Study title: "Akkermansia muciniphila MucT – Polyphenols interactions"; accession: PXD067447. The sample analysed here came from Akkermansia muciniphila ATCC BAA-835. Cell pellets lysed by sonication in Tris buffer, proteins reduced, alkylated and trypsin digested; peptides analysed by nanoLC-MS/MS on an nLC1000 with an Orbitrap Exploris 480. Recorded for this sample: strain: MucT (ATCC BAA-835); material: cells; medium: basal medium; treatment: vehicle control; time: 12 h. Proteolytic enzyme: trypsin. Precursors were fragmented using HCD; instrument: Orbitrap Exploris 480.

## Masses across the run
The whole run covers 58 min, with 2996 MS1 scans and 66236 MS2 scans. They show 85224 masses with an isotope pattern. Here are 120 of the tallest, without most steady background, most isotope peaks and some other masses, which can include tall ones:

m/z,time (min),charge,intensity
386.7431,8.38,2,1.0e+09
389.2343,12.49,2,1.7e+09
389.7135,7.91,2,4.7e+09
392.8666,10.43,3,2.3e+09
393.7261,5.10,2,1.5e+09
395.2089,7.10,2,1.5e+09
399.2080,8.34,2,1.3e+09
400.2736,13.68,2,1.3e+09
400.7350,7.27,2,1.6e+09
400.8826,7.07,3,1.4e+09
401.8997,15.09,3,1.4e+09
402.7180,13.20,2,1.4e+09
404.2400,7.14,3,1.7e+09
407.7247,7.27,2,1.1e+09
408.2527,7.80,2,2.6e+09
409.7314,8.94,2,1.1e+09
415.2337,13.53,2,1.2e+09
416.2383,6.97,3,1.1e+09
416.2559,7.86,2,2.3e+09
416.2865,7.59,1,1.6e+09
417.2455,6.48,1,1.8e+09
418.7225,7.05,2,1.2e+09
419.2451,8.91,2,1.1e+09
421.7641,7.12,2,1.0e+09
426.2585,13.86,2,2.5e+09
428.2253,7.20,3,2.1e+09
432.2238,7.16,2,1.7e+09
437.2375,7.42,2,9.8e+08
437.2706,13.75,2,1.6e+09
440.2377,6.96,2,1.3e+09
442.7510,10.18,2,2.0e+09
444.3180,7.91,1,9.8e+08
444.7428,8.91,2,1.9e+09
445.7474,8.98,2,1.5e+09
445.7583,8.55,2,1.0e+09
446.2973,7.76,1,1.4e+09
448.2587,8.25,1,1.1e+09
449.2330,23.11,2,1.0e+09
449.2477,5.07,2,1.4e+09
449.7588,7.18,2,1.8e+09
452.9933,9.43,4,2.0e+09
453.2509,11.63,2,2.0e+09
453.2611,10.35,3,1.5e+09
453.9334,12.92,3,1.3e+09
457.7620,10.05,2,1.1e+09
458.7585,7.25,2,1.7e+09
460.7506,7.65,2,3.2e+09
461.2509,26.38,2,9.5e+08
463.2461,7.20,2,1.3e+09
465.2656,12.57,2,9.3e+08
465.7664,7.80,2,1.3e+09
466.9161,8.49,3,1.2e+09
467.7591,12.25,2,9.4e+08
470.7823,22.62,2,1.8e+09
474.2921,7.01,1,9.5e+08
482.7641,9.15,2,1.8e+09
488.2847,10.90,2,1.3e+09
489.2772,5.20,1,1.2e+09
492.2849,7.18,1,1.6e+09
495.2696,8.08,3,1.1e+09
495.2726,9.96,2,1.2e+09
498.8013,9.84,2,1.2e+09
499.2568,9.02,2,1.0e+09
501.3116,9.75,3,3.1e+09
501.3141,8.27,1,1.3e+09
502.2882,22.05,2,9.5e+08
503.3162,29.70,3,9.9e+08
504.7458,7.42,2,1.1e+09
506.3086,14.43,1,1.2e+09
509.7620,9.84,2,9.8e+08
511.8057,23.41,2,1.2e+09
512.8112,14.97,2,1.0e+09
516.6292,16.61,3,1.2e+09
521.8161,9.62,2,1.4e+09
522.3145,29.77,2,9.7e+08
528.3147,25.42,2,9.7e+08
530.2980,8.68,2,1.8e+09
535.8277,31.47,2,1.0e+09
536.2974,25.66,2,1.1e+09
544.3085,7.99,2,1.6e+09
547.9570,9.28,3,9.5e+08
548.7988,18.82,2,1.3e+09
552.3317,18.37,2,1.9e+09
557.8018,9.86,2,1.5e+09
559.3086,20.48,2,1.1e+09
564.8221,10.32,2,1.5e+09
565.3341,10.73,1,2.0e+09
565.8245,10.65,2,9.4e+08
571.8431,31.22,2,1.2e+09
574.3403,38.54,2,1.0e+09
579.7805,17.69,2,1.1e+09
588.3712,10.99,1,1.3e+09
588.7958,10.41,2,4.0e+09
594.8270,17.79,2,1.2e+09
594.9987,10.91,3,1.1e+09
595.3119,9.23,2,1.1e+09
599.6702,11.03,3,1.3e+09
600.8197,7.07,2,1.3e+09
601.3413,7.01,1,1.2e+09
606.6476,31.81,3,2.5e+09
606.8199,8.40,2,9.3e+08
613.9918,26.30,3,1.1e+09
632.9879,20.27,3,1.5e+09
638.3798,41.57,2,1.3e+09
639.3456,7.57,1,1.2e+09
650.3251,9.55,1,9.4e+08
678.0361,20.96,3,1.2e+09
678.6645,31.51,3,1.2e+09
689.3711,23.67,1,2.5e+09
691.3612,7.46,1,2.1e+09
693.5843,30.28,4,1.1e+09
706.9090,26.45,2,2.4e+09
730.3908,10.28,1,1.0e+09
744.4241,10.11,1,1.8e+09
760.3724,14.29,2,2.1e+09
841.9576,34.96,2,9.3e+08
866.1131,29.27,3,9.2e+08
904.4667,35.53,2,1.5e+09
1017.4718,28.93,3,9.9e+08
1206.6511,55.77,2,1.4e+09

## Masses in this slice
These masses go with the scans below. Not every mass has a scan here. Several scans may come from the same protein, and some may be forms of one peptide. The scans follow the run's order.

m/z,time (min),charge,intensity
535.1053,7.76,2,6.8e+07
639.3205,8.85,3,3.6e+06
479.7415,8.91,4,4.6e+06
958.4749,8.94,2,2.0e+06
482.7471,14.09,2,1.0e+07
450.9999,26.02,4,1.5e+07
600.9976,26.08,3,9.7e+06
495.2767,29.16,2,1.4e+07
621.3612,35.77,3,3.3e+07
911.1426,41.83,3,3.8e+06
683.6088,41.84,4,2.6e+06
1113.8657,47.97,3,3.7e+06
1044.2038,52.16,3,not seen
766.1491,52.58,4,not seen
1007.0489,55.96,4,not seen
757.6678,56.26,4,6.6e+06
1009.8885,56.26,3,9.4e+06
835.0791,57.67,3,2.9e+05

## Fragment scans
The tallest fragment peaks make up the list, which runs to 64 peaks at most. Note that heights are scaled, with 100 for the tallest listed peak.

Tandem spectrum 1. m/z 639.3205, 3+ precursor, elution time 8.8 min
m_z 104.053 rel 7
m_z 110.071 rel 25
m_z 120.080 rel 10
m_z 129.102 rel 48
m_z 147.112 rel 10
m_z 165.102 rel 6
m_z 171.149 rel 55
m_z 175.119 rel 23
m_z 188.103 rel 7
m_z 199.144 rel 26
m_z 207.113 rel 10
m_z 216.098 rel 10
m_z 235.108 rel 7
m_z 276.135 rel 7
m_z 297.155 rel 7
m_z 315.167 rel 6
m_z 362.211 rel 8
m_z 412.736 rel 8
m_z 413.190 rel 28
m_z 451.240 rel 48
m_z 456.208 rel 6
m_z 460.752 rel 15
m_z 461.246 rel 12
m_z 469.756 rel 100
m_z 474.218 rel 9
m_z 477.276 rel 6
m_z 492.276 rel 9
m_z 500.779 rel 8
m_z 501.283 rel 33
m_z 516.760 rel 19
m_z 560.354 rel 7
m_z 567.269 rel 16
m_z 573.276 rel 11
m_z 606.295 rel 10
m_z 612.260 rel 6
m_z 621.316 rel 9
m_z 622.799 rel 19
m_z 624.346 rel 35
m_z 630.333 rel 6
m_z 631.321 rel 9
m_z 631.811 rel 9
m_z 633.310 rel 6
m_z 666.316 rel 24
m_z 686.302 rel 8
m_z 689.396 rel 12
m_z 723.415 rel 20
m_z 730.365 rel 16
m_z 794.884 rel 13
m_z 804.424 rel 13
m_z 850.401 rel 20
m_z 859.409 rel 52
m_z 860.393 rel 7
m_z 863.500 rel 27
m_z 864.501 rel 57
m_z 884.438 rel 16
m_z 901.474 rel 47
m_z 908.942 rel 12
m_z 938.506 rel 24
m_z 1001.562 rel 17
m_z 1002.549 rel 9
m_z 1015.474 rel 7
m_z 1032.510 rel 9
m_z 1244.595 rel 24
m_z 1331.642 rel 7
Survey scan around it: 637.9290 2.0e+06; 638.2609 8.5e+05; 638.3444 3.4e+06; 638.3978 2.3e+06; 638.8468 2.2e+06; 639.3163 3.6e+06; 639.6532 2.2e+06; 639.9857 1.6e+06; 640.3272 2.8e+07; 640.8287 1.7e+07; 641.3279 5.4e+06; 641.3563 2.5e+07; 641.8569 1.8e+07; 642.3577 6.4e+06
Best match: VVEEKSPDMPDEEKKR (secure)
Protein: Arginine--tRNA ligase (argS, B2UPU8)
Fragment assignments: a2+ (171.149) | y14++ (859.409) | y7++ (451.240) | y7+ (901.474) | b2+ (199.144) | y10+ (1244.595) | y11++ (666.316) | y1+ (175.119) | y14-H2O++ (850.401) | y10++ (622.799) | y8++ (516.760) | y12++ (730.365) | b8+ (884.438) | y13++ (794.884) | y6+ (804.424) | y5+ (689.396) | y15++ (908.942) | y14+++ (573.276) | y15+++ (606.295) | y8+ (1032.510) | int EEKS (474.218) | y11+ (1331.642) | b9+ (1015.474) | imm M (104.053) | y4+ (560.354) | prec-H2O+++ (633.310)

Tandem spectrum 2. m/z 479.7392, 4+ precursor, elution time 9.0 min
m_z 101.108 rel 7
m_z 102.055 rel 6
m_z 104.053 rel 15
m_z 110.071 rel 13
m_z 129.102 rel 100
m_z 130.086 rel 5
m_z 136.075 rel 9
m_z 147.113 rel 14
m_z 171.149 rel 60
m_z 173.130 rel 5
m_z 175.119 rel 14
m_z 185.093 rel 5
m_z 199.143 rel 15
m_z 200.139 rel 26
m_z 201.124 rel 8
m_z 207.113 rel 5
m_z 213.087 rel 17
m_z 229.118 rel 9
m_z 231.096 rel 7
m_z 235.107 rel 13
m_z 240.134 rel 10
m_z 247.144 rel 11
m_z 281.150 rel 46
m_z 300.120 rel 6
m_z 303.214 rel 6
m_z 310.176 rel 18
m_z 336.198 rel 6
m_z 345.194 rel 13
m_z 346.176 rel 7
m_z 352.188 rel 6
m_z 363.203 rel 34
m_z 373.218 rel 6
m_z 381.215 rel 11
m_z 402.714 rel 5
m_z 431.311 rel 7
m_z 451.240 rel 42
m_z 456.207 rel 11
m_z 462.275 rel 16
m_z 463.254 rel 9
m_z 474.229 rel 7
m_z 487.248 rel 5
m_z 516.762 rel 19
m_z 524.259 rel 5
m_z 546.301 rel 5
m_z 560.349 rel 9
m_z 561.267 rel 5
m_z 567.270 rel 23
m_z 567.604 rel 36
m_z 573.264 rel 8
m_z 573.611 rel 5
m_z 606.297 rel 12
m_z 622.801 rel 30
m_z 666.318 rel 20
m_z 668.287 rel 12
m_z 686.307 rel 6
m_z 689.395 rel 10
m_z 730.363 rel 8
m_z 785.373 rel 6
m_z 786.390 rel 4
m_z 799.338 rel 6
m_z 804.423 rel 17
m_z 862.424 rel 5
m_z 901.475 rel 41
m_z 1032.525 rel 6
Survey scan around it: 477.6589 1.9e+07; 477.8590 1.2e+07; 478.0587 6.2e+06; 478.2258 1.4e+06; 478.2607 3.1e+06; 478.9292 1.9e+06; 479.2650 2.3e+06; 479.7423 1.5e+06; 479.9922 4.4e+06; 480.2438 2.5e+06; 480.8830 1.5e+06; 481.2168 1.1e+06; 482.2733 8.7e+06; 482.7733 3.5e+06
Same neutral mass as scan 1, in a different charge state and at about the same time. Recurring here: that scan's y7+, y7++, y8+, y8++, y10++, y11++, y12++ and y15+++.
Best match: VVEEKSPDMPDEEKKR (probable)
Protein: Arginine--tRNA ligase (argS, B2UPU8)
Fragment assignments: a2+ (171.149) | y7++ (451.240) | y7+ (901.475) | y10++ (622.801) | y11++ (666.318) | y8++ (516.762) | b3-H2O+ (310.176) | y6+ (804.423) | int PD (213.087) | b2+ (199.143) | imm M (104.053) | y1+ (175.119) | y15+++ (606.297) | y5+ (689.395) | int VE (229.118) | y4+ (560.349) | int VE-CO (201.124) | y12++ (730.363) | imm K (101.108) | y3+ (431.311) | y8+ (1032.525) | imm E (102.055) | y5-H2O++ (336.198) | int SPD (300.120) | y2+ (303.214) | y6++ (402.714) | y12+++ (487.248) | int SP (185.093)

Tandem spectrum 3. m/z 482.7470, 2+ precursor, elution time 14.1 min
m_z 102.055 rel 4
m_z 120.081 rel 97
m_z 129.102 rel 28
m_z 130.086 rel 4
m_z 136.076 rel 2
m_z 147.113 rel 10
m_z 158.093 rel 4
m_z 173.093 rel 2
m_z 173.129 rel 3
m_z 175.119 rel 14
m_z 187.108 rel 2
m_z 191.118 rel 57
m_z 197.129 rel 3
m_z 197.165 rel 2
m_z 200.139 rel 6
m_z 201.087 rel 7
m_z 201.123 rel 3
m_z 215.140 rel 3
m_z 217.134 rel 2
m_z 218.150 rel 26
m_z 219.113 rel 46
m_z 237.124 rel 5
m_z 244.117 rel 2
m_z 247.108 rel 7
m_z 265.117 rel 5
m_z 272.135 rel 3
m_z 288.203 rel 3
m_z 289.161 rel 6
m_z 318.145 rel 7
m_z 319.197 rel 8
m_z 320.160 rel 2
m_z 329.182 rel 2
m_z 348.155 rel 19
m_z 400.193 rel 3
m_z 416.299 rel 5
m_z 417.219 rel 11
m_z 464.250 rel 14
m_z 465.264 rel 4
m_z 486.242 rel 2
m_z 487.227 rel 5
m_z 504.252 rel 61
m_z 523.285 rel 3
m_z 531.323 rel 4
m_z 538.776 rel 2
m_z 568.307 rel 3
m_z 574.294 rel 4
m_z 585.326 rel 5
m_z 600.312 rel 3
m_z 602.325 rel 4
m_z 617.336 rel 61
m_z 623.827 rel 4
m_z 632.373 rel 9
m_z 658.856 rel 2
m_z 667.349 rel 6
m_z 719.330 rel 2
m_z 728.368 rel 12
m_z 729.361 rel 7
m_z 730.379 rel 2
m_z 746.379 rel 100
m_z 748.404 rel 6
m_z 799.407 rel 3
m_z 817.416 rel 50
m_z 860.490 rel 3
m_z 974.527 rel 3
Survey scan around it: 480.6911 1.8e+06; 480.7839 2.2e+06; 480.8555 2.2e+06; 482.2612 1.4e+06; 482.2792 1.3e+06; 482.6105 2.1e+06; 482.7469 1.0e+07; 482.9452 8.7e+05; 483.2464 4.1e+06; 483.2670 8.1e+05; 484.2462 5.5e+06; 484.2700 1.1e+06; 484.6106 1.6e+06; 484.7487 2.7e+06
Best match: FAELSQNR (secure)
Protein: Arginine--tRNA ligase (argS, B2UPU8)
Fragment assignments: y6+ (746.379) | imm F (120.081) | y5+ (617.336) | y4+ (504.252) | a2+ (191.118) | y7+ (817.416) | b2+ (219.113) | b3+ (348.155) | y1+ (175.119) | y6-H2O+ (728.368) | y3+ (417.219) | int AE (201.087) | y2+ (289.161) | y4-NH3+ (487.227) | imm E (102.055) | y1-NH3+ (158.093) | y7-H2O+ (799.407) | y3-NH3+ (400.193) | int LS-CO (173.129) | y5-NH3+ (600.312) | y2-NH3+ (272.135) | int LS (201.123) | int LSQ (329.182) | int AE-CO (173.093) | y4-NH3++ (244.117) | a3+ (320.160) | y4-H2O+ (486.242)
Probably co-isolated: KLGTANLDTDKIR (3+, m/z 482.28): y2+ (288.203) | y3+ (416.299) | y4+ (531.323) | y5+ (632.373) | y8+ (974.527)

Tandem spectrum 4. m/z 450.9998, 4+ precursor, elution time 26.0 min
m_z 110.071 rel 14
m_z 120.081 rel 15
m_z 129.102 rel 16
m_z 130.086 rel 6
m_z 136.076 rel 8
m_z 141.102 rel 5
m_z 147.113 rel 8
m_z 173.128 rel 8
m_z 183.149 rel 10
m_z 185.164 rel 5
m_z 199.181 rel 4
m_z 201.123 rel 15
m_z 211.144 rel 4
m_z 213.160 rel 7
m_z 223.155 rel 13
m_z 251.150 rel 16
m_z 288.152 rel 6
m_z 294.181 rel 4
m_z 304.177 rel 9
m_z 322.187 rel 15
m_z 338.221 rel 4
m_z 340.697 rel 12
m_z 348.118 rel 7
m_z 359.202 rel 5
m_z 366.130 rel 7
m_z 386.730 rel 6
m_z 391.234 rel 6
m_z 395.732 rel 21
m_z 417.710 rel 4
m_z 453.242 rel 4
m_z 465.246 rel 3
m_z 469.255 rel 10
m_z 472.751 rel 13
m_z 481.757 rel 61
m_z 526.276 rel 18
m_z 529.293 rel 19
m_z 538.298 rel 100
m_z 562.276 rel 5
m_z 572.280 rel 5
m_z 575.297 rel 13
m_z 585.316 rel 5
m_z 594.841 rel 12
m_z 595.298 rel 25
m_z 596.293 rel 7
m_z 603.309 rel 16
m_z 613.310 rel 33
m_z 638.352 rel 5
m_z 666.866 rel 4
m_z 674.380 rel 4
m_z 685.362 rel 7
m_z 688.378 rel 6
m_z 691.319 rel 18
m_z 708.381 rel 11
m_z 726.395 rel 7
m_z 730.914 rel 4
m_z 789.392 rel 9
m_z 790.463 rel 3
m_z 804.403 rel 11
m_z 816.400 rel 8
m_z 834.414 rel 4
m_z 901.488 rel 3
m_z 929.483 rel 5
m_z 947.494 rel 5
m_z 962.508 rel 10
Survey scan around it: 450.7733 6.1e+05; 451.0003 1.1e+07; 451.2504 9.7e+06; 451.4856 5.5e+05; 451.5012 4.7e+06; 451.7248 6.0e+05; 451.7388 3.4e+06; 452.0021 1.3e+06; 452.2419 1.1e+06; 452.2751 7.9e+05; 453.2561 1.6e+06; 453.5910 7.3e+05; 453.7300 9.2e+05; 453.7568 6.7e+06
Best match: HIAFGSILGDDRKPFK (secure)
Protein: Arginine--tRNA ligase (argS, B2UPU8)
Fragment assignments: y9++ (538.298) | y8++ (481.757) | b6+ (613.310) | b6-H2O+ (595.298) | y6++ (395.732) | y9-H2O++ (529.293) | b5+ (526.276) | y1-H2O+ (129.102) | b2+ (251.150) | imm F (120.081) | int SI (201.123) | b3+ (322.187) | imm H (110.071) | y8-H2O++ (472.751) | a2+ (223.155) | y10++ (594.841) | b7-H2O+ (708.381) | y8+ (962.508) | b4+ (469.255) | b3-H2O+ (304.177) | y1+ (147.113) | int SI-CO (173.128) | b7+ (726.395) | y3+ (391.234) | y6-H2O++ (386.730) | y1-NH3+ (130.086) | a6+ (585.316) | y9+++ (359.202) | y11++ (638.352) | y2+ (294.181) | y12++ (666.866) | y5++ (338.221) | y7++ (453.242) | y6+ (790.463)

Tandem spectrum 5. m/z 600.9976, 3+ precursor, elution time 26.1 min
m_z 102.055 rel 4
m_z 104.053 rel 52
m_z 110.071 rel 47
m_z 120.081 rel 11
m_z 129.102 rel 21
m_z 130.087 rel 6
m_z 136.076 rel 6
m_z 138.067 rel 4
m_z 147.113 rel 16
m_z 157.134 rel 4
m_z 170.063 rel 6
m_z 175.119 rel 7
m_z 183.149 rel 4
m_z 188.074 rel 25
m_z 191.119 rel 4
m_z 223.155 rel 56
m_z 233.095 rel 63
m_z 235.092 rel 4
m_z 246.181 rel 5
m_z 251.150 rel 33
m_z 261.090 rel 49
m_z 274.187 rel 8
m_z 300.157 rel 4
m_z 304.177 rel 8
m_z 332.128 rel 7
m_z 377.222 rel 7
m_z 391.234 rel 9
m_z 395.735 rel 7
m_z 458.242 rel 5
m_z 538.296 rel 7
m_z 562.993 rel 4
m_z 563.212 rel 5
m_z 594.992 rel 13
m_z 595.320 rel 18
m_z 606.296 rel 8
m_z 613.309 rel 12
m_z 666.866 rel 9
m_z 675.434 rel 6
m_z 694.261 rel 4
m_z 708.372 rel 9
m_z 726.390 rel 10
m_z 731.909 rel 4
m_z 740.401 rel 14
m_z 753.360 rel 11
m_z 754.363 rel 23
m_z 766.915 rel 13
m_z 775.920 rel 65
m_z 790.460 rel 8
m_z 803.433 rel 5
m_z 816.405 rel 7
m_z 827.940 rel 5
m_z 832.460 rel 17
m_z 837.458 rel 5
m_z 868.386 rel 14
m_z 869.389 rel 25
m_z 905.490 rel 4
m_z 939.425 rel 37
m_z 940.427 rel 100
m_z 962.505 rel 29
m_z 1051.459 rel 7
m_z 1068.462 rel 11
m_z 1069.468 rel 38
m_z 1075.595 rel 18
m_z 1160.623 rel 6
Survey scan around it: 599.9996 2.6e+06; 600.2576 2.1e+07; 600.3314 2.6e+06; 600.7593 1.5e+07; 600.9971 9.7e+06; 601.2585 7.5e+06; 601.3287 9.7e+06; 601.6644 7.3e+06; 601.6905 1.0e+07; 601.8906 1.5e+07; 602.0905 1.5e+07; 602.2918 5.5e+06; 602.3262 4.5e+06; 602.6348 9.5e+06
Same neutral mass as scan 4, in a different charge state and at about the same time. The peaks in common include that scan's b7+, y1+, y3+, y6+, y6++, y8+, y9++ and y12++.
Best match: HIAFGSILGDDRKPFK (secure)
Protein: Arginine--tRNA ligase (argS, B2UPU8)
Fragment assignments: y14++ (775.920) | a2+ (223.155) | imm H (110.071) | b2+ (251.150) | y8+ (962.505) | y1-H2O+ (129.102) | y9+ (1075.595) | prec-NH3+++ (595.320) | y15++ (832.460) | y1+ (147.113) | y13++ (740.401) | y14-H2O++ (766.915) | prec-H2O+++ (594.992) | b6+ (613.309) | imm F (120.081) | b7+ (726.390) | y3+ (391.234) | y12++ (666.866) | y6+ (790.460) | b3-H2O+ (304.177) | y9++ (538.296) | y6++ (395.735) | y1-NH3+ (130.087) | y5+ (675.434) | b15++ (827.940) | y7+ (905.490)
Probably co-isolated: MEADFNDMVK (2+, m/z 600.26): y2+ (246.181) | b2+ (261.090) | b3+ (332.128) | y3+ (377.222) | y6+ (753.360) | y7+ (868.386) | y8+ (939.425) | y9+ (1068.462)

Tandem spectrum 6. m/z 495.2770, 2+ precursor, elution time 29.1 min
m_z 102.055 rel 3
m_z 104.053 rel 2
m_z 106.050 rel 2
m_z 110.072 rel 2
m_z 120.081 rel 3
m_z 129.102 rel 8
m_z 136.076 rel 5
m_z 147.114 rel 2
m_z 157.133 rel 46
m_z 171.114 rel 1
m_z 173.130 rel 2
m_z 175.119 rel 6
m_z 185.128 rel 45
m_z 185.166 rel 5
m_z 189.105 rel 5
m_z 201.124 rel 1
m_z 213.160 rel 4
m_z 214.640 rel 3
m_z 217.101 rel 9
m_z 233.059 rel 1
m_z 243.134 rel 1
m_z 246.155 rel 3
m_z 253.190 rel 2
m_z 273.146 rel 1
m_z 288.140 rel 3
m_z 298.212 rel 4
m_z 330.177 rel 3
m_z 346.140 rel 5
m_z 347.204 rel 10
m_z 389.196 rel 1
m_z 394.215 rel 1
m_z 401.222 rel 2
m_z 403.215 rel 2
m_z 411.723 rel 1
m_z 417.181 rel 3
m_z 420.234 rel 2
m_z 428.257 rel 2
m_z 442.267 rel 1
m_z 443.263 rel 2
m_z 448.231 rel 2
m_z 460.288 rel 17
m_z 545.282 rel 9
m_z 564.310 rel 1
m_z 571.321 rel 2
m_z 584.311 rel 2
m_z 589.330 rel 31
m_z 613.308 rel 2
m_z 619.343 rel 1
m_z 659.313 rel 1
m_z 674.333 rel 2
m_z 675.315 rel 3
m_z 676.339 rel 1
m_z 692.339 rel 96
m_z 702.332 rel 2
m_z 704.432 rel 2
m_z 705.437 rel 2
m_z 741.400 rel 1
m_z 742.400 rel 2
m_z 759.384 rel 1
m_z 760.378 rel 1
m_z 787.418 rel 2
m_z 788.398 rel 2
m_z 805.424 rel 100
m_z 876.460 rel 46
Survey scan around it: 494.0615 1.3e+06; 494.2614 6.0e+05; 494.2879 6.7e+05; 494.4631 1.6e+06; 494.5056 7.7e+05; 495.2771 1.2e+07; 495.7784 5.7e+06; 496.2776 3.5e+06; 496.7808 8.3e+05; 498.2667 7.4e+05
Best match: LALCELTAR (secure)
Protein: Arginine--tRNA ligase (argS, B2UPU8)
Fragment assignments: y7+ (805.424) | y6+ (692.339) | y8+ (876.460) | a2+ (157.133) | b2+ (185.128) | y5+ (589.330) | y4+ (460.288) | y3+ (347.204) | int LC (217.101) | y1+ (175.119) | int LC-CO (189.105) | b3+ (298.212) | int ALC (288.140) | y2+ (246.155) | int ALCE (417.181) | y6-NH3+ (675.315) | imm E (102.055) | y3-NH3+ (330.177) | y6-H2O+ (674.333) | y7++ (403.215) | y7-H2O+ (787.418) | y7-NH3+ (788.398) | y5-H2O+ (571.321) | b4+ (401.222) | y4-NH3+ (443.263) | int CE (233.059) | int EL (243.134)

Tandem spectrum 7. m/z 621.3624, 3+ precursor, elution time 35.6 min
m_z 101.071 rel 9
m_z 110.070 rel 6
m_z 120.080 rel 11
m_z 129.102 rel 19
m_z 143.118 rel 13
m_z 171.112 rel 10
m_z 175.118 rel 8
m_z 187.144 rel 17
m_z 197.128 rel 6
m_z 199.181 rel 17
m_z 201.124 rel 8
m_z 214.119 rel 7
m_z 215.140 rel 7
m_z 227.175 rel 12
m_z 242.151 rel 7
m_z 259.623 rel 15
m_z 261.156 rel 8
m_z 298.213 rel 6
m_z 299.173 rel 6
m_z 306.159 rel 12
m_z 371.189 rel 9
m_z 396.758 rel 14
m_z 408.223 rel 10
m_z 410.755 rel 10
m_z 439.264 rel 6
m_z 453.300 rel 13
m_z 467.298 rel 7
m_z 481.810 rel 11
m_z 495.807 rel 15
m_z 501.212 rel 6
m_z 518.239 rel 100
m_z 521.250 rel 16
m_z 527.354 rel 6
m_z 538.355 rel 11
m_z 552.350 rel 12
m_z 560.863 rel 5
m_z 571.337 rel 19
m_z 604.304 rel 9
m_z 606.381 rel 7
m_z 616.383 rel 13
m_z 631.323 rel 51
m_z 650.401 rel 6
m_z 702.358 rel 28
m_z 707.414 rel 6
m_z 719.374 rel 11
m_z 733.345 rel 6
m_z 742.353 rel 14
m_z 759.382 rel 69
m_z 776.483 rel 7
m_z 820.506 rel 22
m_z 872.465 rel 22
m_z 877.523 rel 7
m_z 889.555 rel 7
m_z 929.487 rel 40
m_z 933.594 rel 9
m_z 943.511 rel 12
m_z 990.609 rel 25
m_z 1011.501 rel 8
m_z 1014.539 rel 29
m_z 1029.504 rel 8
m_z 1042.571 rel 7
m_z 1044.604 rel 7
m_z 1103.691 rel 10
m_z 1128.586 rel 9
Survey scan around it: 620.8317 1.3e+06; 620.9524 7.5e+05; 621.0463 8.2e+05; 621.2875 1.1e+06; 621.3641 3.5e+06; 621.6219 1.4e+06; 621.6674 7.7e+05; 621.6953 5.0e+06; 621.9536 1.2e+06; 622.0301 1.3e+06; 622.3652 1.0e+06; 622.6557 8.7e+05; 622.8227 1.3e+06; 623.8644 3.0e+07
Best match: TLKHGLGLLGIQLPDRM (secure)
Protein: Arginine--tRNA ligase (argS, B2UPU8)
Fragment assignments: y4+ (518.239) | y6+ (759.382) | y5+ (631.323) | y8+ (929.487) | b10+ (990.609) | b8+ (820.506) | y7+ (872.465) | int LL-CO (199.181) | a2+ (187.144) | y4++ (259.623) | b10++ (495.807) | y6-NH3+ (742.353) | int GL-CO (143.118) | b12++ (616.383) | y2+ (306.159) | b11++ (552.350) | int LL (227.175) | b8++ (410.755) | b11+ (1103.691) | int GL (171.112) | b9+ (933.594) | y6-H2O++ (371.189) | imm Q (101.071) | y9+ (1042.571) | b9++ (467.298) | b2+ (215.140) | int IQ (242.151) | imm H (110.070) | int GIQ (299.173) | b6+ (650.401) | y4-NH3+ (501.212) | b2-H2O+ (197.128) | b7+ (707.414)

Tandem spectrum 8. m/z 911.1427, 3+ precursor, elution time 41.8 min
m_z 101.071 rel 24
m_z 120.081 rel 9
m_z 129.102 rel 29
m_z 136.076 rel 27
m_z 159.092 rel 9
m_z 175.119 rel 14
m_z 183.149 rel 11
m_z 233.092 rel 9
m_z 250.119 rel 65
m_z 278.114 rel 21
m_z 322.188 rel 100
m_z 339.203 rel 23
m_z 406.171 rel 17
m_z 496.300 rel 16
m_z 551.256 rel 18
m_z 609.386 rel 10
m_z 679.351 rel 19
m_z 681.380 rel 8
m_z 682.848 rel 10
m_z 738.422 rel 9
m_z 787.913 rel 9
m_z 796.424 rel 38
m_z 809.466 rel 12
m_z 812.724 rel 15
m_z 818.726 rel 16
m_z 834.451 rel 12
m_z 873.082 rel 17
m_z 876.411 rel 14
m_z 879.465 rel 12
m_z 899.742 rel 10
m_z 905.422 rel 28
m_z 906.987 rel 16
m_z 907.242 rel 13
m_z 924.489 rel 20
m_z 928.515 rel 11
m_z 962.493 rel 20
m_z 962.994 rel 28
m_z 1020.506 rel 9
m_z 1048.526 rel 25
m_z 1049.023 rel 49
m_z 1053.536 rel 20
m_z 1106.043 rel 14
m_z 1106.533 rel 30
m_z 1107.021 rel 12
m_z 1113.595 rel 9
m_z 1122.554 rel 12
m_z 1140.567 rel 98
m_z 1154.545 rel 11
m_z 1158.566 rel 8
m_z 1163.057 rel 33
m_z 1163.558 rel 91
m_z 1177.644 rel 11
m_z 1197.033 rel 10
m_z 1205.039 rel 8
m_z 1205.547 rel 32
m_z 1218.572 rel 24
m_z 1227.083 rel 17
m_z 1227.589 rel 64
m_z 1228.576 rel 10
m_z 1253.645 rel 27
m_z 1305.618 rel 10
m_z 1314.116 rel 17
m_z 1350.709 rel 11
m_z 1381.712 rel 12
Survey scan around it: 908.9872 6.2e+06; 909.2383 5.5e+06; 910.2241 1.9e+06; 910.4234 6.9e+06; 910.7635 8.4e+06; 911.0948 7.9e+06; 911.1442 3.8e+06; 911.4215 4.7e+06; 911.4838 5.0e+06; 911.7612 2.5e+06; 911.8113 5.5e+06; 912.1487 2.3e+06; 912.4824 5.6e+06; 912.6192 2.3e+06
Best match: KLDGGPLDWSAPIQLSEDAEIHLAR (secure)
Protein: Arginine--tRNA ligase (argS, B2UPU8)
Fragment assignments: b11+ (1140.567) | b8+ (796.424) | y11+ (1253.645) | imm Q (101.071) | b3-H2O+ (339.203) | y8+ (924.489) | y9+ (1053.536) | y4+ (496.300) | y1+ (175.119) | b11-H2O+ (1122.554) | y12+ (1381.712) | y7+ (809.466) | b13+ (1350.709) | y12-NH3++ (682.848) | y5+ (609.386) | y6+ (738.422) | b15-NH3++ (787.913) | imm W (159.092)
Probably co-isolated: NYQNDGDSVYRLFYDTVKGGDFR (3+, m/z 910.43): b2+ (278.114) | y2+ (322.188) | b3+ (406.171) | y5+ (551.256) | y6+ (679.351) | y8+ (879.465)

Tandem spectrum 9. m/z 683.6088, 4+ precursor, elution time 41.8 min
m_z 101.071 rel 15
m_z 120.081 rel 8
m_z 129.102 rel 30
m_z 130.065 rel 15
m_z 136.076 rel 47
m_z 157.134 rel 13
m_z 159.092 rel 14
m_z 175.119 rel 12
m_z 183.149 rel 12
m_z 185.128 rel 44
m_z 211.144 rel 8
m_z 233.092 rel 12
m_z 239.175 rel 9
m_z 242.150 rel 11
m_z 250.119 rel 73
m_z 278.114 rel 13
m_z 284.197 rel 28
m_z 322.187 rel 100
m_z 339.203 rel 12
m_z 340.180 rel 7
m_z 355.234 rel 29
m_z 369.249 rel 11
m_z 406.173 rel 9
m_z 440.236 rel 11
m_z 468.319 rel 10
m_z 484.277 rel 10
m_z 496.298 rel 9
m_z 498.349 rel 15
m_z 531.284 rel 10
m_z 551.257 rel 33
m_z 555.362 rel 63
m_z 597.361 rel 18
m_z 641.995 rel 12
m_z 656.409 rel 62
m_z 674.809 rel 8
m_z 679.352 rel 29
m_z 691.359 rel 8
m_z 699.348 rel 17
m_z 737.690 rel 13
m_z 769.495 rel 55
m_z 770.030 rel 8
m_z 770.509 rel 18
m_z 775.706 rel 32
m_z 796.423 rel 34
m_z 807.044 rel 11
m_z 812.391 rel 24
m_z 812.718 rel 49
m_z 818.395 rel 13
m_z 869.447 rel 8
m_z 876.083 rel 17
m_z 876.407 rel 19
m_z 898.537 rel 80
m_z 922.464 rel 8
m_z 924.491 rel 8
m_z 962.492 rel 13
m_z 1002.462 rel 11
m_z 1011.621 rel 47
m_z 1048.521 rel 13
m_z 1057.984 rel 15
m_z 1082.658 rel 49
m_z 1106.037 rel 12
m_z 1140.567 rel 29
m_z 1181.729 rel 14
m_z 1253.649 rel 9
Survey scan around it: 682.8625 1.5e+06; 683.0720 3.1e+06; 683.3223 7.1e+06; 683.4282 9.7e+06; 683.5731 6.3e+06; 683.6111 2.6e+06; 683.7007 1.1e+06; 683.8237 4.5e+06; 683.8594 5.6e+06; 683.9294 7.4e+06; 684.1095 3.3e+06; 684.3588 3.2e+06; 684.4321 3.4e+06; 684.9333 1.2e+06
Same neutral mass as scan 8, in a different charge state and at about the same time. Shared peaks include scan 8's b8+, b11+, y1+, y4+, y8+ and y11+.
Best match: KLDGGPLDWSAPIQLSEDAEIHLAR (probable)
Protein: Arginine--tRNA ligase (argS, B2UPU8)
Fragment assignments: b8+ (796.423) | b11+ (1140.567) | prec-NH3++++ (679.352) | imm Q (101.071) | imm W (159.092) | y1+ (175.119) | b3-H2O+ (339.203) | y14+++ (531.284) | y4+ (496.298) | y11+ (1253.649) | y12++ (691.359) | y8+ (924.491)
Probably co-isolated: IAVALELTGPLLR (2+, m/z 683.43): b2+ (185.128) | b3+ (284.197) | b4+ (355.234) | b5+ (468.319) | y5+ (555.362) | b6+ (597.361) | y6+ (656.409) | y7+ (769.495) | y8+ (898.537) | y9+ (1011.621) | y10+ (1082.658) | y11+ (1181.729)

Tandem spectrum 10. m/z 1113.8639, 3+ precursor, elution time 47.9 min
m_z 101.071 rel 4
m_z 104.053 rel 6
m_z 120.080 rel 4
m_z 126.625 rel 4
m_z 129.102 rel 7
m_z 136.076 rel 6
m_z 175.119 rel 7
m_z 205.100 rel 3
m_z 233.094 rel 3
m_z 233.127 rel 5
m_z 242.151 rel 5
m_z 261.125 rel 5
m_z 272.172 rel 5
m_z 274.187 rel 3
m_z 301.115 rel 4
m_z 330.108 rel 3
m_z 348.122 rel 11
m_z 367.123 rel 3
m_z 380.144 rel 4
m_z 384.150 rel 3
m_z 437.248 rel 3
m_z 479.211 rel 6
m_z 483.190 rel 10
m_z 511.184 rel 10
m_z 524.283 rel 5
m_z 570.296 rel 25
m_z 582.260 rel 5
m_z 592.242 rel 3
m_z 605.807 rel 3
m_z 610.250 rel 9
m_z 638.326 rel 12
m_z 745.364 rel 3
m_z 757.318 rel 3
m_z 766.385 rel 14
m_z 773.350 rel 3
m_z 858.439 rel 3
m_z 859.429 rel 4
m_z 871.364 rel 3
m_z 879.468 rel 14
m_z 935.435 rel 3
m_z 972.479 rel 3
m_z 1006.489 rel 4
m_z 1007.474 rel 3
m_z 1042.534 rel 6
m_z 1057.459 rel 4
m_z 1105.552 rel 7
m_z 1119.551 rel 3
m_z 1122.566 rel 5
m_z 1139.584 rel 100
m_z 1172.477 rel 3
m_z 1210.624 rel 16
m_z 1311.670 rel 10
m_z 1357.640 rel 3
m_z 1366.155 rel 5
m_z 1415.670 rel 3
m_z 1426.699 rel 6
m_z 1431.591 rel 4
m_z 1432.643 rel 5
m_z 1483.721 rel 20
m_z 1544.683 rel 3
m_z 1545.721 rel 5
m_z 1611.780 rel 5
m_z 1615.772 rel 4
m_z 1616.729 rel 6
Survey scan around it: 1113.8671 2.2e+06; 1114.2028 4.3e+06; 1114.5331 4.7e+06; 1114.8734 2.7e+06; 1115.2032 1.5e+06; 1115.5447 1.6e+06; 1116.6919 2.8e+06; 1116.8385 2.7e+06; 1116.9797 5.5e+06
Best match: MTDYVFNWDKMLALQGDTAPYLQNSYVR (secure)
Protein: Arginine--tRNA ligase (argS, B2UPU8)
Fragment assignments: y9+ (1139.584) | y9++ (570.296) | y13+ (1483.721) | y10+ (1210.624) | y6+ (766.385) | y7+ (879.468) | y5+ (638.326) | b3+ (348.122) | b4+ (511.184) | y11+ (1311.670) | a4+ (483.190) | b5+ (610.250) | y1+ (175.119) | y8+ (1042.534) | imm Y (136.076) | imm M (104.053) | int TDYV (479.211) | y12+ (1426.699) | y14+ (1611.780) | a5+ (582.260) | y26-NH3++ (1545.721) | int PY (261.125) | y9-NH3+ (1122.566) | int LQ (242.151) | int PY-CO (233.127) | y4+ (524.283) | imm Q (101.071) | b11+ (1431.591) | int QGD (301.115) | imm F (120.080) | int TDY (380.144) | b8+ (1057.459) | b12+ (1544.683) | y3+ (437.248) | b6+ (757.318) | b5-H2O+ (592.242) | b7+ (871.364) | y10++ (605.807) | b2+ (233.094) | y2+ (274.187) | a2+ (205.100) | b9+ (1172.477) | b3-H2O+ (330.108)

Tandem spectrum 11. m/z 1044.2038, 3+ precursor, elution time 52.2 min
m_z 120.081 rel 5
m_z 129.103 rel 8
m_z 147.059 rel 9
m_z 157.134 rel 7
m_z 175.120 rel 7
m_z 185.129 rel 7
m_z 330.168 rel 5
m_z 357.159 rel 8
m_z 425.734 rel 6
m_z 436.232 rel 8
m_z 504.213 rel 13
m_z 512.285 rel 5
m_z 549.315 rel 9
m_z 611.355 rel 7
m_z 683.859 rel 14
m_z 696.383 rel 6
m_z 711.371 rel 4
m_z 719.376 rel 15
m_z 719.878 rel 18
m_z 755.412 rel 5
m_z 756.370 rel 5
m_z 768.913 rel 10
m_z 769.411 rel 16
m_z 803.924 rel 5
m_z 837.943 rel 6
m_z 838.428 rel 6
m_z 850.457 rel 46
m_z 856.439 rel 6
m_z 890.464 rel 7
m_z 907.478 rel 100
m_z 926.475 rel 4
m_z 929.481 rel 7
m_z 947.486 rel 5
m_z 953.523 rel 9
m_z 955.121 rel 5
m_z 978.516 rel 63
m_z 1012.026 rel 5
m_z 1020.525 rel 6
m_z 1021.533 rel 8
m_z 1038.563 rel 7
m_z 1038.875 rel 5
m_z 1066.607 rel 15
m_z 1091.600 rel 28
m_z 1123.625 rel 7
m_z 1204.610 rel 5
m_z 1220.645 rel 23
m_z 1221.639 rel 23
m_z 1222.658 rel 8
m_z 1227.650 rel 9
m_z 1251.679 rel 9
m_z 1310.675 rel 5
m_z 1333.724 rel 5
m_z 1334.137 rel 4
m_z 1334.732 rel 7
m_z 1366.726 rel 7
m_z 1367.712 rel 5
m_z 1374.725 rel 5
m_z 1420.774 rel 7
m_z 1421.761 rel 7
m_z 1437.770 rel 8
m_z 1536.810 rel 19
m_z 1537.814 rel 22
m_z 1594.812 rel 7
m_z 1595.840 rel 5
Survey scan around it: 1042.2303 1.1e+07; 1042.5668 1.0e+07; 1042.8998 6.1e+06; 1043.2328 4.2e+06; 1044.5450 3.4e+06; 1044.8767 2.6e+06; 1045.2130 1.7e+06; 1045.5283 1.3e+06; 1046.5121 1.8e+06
Best match: ALAQQVADRIGQDAVC(pam)SLEIAGPGFINFR (probable)
Protein: Arginine--tRNA ligase (argS, B2UPU8)
Fragment assignments: y8+ (907.478) | y9+ (978.516) | y7+ (850.457) | y10+ (1091.600) | y11+ isotope (1221.639) | y11+ (1220.645) | b15+ isotope (1537.814) | b15+ (1536.810) | b14++ isotope (719.878) | b15++ isotope (769.411) | b14++ (719.376) | b10+ (1066.607) | b13++ (683.859) | int C(pam)SLE (504.213) | b15++ (768.913) | b9+ (953.523) | y4+ (549.315) | b12+ (1251.679) | y3+ (436.232) | b14+ (1437.770) | y8-NH3+ (890.464) | y14+ (1594.812) | y1+ (175.120) | b6+ (611.355) | b13+ (1366.726) | a2+ (157.134) | b11+ (1123.625) | y13+ (1420.774) | b2+ (185.129) | y12+ isotope (1334.732) | b19++ (1020.525) | y15-H2O++ (838.428) | y5+ (696.383) | y7++ (425.734) | b5+ (512.285) | b18-NH3++ (947.486) | imm F (120.081) | int SLE (330.168) | y12+ (1333.724)

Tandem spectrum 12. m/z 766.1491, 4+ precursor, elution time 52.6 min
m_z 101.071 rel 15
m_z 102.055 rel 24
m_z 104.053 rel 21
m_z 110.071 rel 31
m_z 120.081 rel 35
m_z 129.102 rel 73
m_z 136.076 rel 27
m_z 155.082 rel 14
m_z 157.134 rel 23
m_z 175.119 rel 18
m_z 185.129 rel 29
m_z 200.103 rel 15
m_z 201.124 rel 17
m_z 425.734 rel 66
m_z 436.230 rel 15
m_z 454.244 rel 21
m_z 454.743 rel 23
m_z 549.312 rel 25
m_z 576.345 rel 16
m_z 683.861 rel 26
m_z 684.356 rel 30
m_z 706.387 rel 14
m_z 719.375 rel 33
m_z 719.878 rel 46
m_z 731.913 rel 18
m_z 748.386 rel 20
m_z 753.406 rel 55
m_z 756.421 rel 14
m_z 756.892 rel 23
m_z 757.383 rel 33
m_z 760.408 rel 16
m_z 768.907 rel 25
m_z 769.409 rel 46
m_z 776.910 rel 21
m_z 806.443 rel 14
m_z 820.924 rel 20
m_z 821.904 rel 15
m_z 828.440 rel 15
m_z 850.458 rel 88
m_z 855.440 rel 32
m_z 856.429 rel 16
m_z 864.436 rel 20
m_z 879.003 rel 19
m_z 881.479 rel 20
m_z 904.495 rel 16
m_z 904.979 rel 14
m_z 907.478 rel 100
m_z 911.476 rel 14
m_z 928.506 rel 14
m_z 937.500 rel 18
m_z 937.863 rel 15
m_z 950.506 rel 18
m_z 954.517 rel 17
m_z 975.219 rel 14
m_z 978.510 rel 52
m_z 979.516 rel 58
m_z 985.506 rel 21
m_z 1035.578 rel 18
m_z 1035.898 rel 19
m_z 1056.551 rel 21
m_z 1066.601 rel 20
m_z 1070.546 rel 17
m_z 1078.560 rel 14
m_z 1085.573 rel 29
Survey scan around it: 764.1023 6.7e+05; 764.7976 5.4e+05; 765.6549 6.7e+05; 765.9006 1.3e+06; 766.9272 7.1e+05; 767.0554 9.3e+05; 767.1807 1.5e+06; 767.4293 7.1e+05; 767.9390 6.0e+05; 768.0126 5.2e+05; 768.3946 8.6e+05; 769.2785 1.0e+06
Best match: ALAQQVADRIGQDAVCSLEIAGPGFINFR with an M+2 precursor (probable)
Protein: Arginine--tRNA ligase (argS, B2UPU8)
Fragment assignments: y8+ (907.478) | y7+ (850.458) | y7++ (425.734) | y9+ isotope (979.516) | y6+ (753.406) | y9+ (978.510) | b14++ isotope (719.878) | b15++ isotope (769.409) | imm F (120.081) | b14++ (719.375) | b2+ (185.129) | b13++ (683.861) | b15++ (768.907) | y4+ (549.312) | imm E (102.055) | a2+ (157.134) | y8++ isotope (454.743) | y8++ (454.244) | b10+ (1066.601) | y1+ (175.119) | y3+ (436.230) | imm Q (101.071) | b18-H2O++ (911.476)

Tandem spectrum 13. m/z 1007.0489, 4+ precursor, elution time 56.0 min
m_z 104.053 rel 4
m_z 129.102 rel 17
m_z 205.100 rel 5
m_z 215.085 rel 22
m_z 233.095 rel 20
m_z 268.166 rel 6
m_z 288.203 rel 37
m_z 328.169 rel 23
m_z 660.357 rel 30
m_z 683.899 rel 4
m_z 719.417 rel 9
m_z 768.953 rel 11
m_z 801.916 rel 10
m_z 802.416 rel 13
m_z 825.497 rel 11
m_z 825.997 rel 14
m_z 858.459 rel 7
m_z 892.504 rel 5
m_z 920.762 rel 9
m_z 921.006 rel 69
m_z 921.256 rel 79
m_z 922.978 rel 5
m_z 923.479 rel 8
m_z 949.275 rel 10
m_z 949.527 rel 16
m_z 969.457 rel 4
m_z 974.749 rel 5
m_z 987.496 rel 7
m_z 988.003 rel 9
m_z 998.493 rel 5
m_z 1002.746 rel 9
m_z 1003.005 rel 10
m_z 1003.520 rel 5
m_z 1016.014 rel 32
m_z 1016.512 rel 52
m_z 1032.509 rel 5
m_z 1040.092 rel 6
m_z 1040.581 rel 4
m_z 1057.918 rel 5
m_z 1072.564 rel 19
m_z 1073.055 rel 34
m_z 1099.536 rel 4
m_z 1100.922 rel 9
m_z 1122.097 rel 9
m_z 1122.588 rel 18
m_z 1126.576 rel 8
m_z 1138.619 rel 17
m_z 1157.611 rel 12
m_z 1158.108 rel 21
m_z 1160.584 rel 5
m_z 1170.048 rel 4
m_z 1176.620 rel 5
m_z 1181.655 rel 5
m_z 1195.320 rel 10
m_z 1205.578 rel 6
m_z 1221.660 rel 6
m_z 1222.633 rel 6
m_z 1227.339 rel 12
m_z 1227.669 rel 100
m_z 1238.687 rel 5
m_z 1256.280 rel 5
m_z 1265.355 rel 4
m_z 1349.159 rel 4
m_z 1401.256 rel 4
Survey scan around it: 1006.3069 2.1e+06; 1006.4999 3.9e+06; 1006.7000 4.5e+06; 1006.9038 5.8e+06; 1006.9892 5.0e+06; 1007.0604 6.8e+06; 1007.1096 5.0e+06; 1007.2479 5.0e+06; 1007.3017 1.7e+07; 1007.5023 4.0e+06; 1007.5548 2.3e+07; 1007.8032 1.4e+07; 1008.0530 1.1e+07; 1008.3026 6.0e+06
Best match: MTIPGILEEKLSSALKAVLGEELPADFRASVTPSADLR (probable)
Protein: Arginine--tRNA ligase (argS, B2UPU8)
Fragment assignments: y19++ isotope (1016.512) | y2+ (288.203) | y19++ (1016.014) | y12++ (660.357) | b3-H2O+ (328.169) | b2-H2O+ (215.085) | y22++ isotope (1158.108) | b2+ (233.095) | y20++ (1072.564) | y15++ isotope (802.416) | y22++ (1157.611) | y35+++ (1227.339) | y15++ (801.916) | y21++ (1122.097) | y18++ isotope (988.003) | y17++ isotope (923.479) | y8+ (858.459) | y18++ (987.496) | y23++ (1221.660) | int IPG (268.166) | a2+ (205.100) | y17++ (922.978) | imm M (104.053)

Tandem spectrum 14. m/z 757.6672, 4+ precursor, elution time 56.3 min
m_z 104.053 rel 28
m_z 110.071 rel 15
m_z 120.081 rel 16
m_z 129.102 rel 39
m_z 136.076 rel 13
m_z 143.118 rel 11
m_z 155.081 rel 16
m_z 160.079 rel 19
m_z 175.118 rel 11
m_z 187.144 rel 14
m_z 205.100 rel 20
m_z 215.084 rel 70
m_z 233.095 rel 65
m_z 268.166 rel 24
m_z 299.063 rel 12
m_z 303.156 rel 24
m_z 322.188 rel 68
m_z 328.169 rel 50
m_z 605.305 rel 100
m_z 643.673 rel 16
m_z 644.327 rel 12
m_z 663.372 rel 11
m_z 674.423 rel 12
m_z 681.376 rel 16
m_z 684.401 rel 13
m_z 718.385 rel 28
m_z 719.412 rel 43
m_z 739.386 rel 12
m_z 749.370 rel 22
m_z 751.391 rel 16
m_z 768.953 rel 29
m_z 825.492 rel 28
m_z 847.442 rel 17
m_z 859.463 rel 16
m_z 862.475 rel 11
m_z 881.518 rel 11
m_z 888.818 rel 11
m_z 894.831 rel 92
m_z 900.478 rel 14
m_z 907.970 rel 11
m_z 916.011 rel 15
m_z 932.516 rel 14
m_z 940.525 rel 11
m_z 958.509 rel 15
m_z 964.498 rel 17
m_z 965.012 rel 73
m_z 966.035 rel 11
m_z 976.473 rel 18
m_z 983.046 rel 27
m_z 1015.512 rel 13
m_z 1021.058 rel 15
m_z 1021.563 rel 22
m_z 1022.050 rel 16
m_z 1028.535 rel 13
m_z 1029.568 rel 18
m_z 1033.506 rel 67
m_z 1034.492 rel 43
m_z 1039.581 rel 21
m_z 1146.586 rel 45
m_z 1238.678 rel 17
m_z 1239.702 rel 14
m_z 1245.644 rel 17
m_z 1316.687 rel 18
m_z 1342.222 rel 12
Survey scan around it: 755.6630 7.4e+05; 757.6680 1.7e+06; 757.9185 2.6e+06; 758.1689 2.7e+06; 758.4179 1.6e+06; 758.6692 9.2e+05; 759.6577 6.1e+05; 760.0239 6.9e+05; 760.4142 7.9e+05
Against scan 13, this peptide measures about 997.53 Da lighter. Shared peaks include scan 13's b2+. Shifted by that mass, divided by the ion's charge: scan 13's y15++ to 303.156 (y5++ here), y35+++ to 894.831 (y25+++ here).
Best match: MTIPGILEEKLSSALKAVLGEELPADFR (secure)
Protein: Arginine--tRNA ligase (argS, B2UPU8)
Fragment assignments: y5+ (605.305) | y25+++ (894.831) | b2-H2O+ (215.084) | y2+ (322.188) | y9+ (1033.506) | b2+ (233.095) | b3-H2O+ (328.169) | y10+ (1146.586) | y6+ (718.385) | imm M (104.053) | int IPG (268.166) | y5++ (303.156) | a2+ (205.100) | y8+ (976.473) | y12+ (1316.687) | y11+ (1245.644) | y7+ (847.442) | imm F (120.081) | int PG (155.081) | y18++ (958.509) | y26+++ (932.516) | y1+ (175.118) | y24+++ (862.475)

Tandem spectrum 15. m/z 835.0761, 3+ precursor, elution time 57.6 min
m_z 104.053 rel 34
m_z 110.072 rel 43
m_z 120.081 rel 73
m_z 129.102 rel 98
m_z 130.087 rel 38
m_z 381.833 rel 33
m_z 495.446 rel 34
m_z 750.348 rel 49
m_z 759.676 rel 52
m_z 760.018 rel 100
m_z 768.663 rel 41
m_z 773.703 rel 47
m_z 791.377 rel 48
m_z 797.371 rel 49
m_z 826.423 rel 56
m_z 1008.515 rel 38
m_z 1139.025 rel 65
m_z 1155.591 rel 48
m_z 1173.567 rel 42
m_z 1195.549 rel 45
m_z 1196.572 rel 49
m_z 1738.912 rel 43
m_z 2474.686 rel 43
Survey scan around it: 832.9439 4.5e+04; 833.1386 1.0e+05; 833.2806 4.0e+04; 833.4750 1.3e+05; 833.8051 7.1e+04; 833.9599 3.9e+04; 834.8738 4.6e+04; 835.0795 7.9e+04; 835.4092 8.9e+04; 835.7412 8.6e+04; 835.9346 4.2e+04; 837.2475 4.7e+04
Best match: none found

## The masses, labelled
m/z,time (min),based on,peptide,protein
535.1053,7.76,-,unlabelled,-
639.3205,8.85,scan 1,VVEEKSPDMPDEEKKR,argS
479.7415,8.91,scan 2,VVEEKSPDMPDEEKKR,argS
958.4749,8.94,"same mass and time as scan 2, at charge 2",VVEEKSPDMPDEEKKR,argS
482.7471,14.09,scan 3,FAELSQNR,argS
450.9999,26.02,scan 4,HIAFGSILGDDRKPFK,argS
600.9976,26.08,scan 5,HIAFGSILGDDRKPFK,argS
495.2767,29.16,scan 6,LALCELTAR,argS
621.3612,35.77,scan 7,TLKHGLGLLGIQLPDRM,argS
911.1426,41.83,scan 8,KLDGGPLDWSAPIQLSEDAEIHLAR,argS
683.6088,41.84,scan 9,KLDGGPLDWSAPIQLSEDAEIHLAR,argS
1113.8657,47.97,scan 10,MTDYVFNWDKMLALQGDTAPYLQNSYVR,argS
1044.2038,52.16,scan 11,ALAQQVADRIGQDAVC(pam)SLEIAGPGFINFR,argS
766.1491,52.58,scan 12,ALAQQVADRIGQDAVCSLEIAGPGFINFR with an M+2 precursor,argS
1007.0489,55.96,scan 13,MTIPGILEEKLSSALKAVLGEELPADFRASVTPSADLR,argS
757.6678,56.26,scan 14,MTIPGILEEKLSSALKAVLGEELPADFR,argS
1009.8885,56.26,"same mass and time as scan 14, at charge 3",MTIPGILEEKLSSALKAVLGEELPADFR,argS
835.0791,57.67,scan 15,unlabelled,-

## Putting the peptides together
- Scans 1, 2, 3, 4, 5, 6, 7, 8, 9, 10, 11, 12, 13 and 14: 10 peptides of Arginine--tRNA ligase (argS, B2UPU8). These scans cover residues 1-38, 60-88, 376-391, 414-429, 441-476, 483-507 and 560-585 of its 585 residues.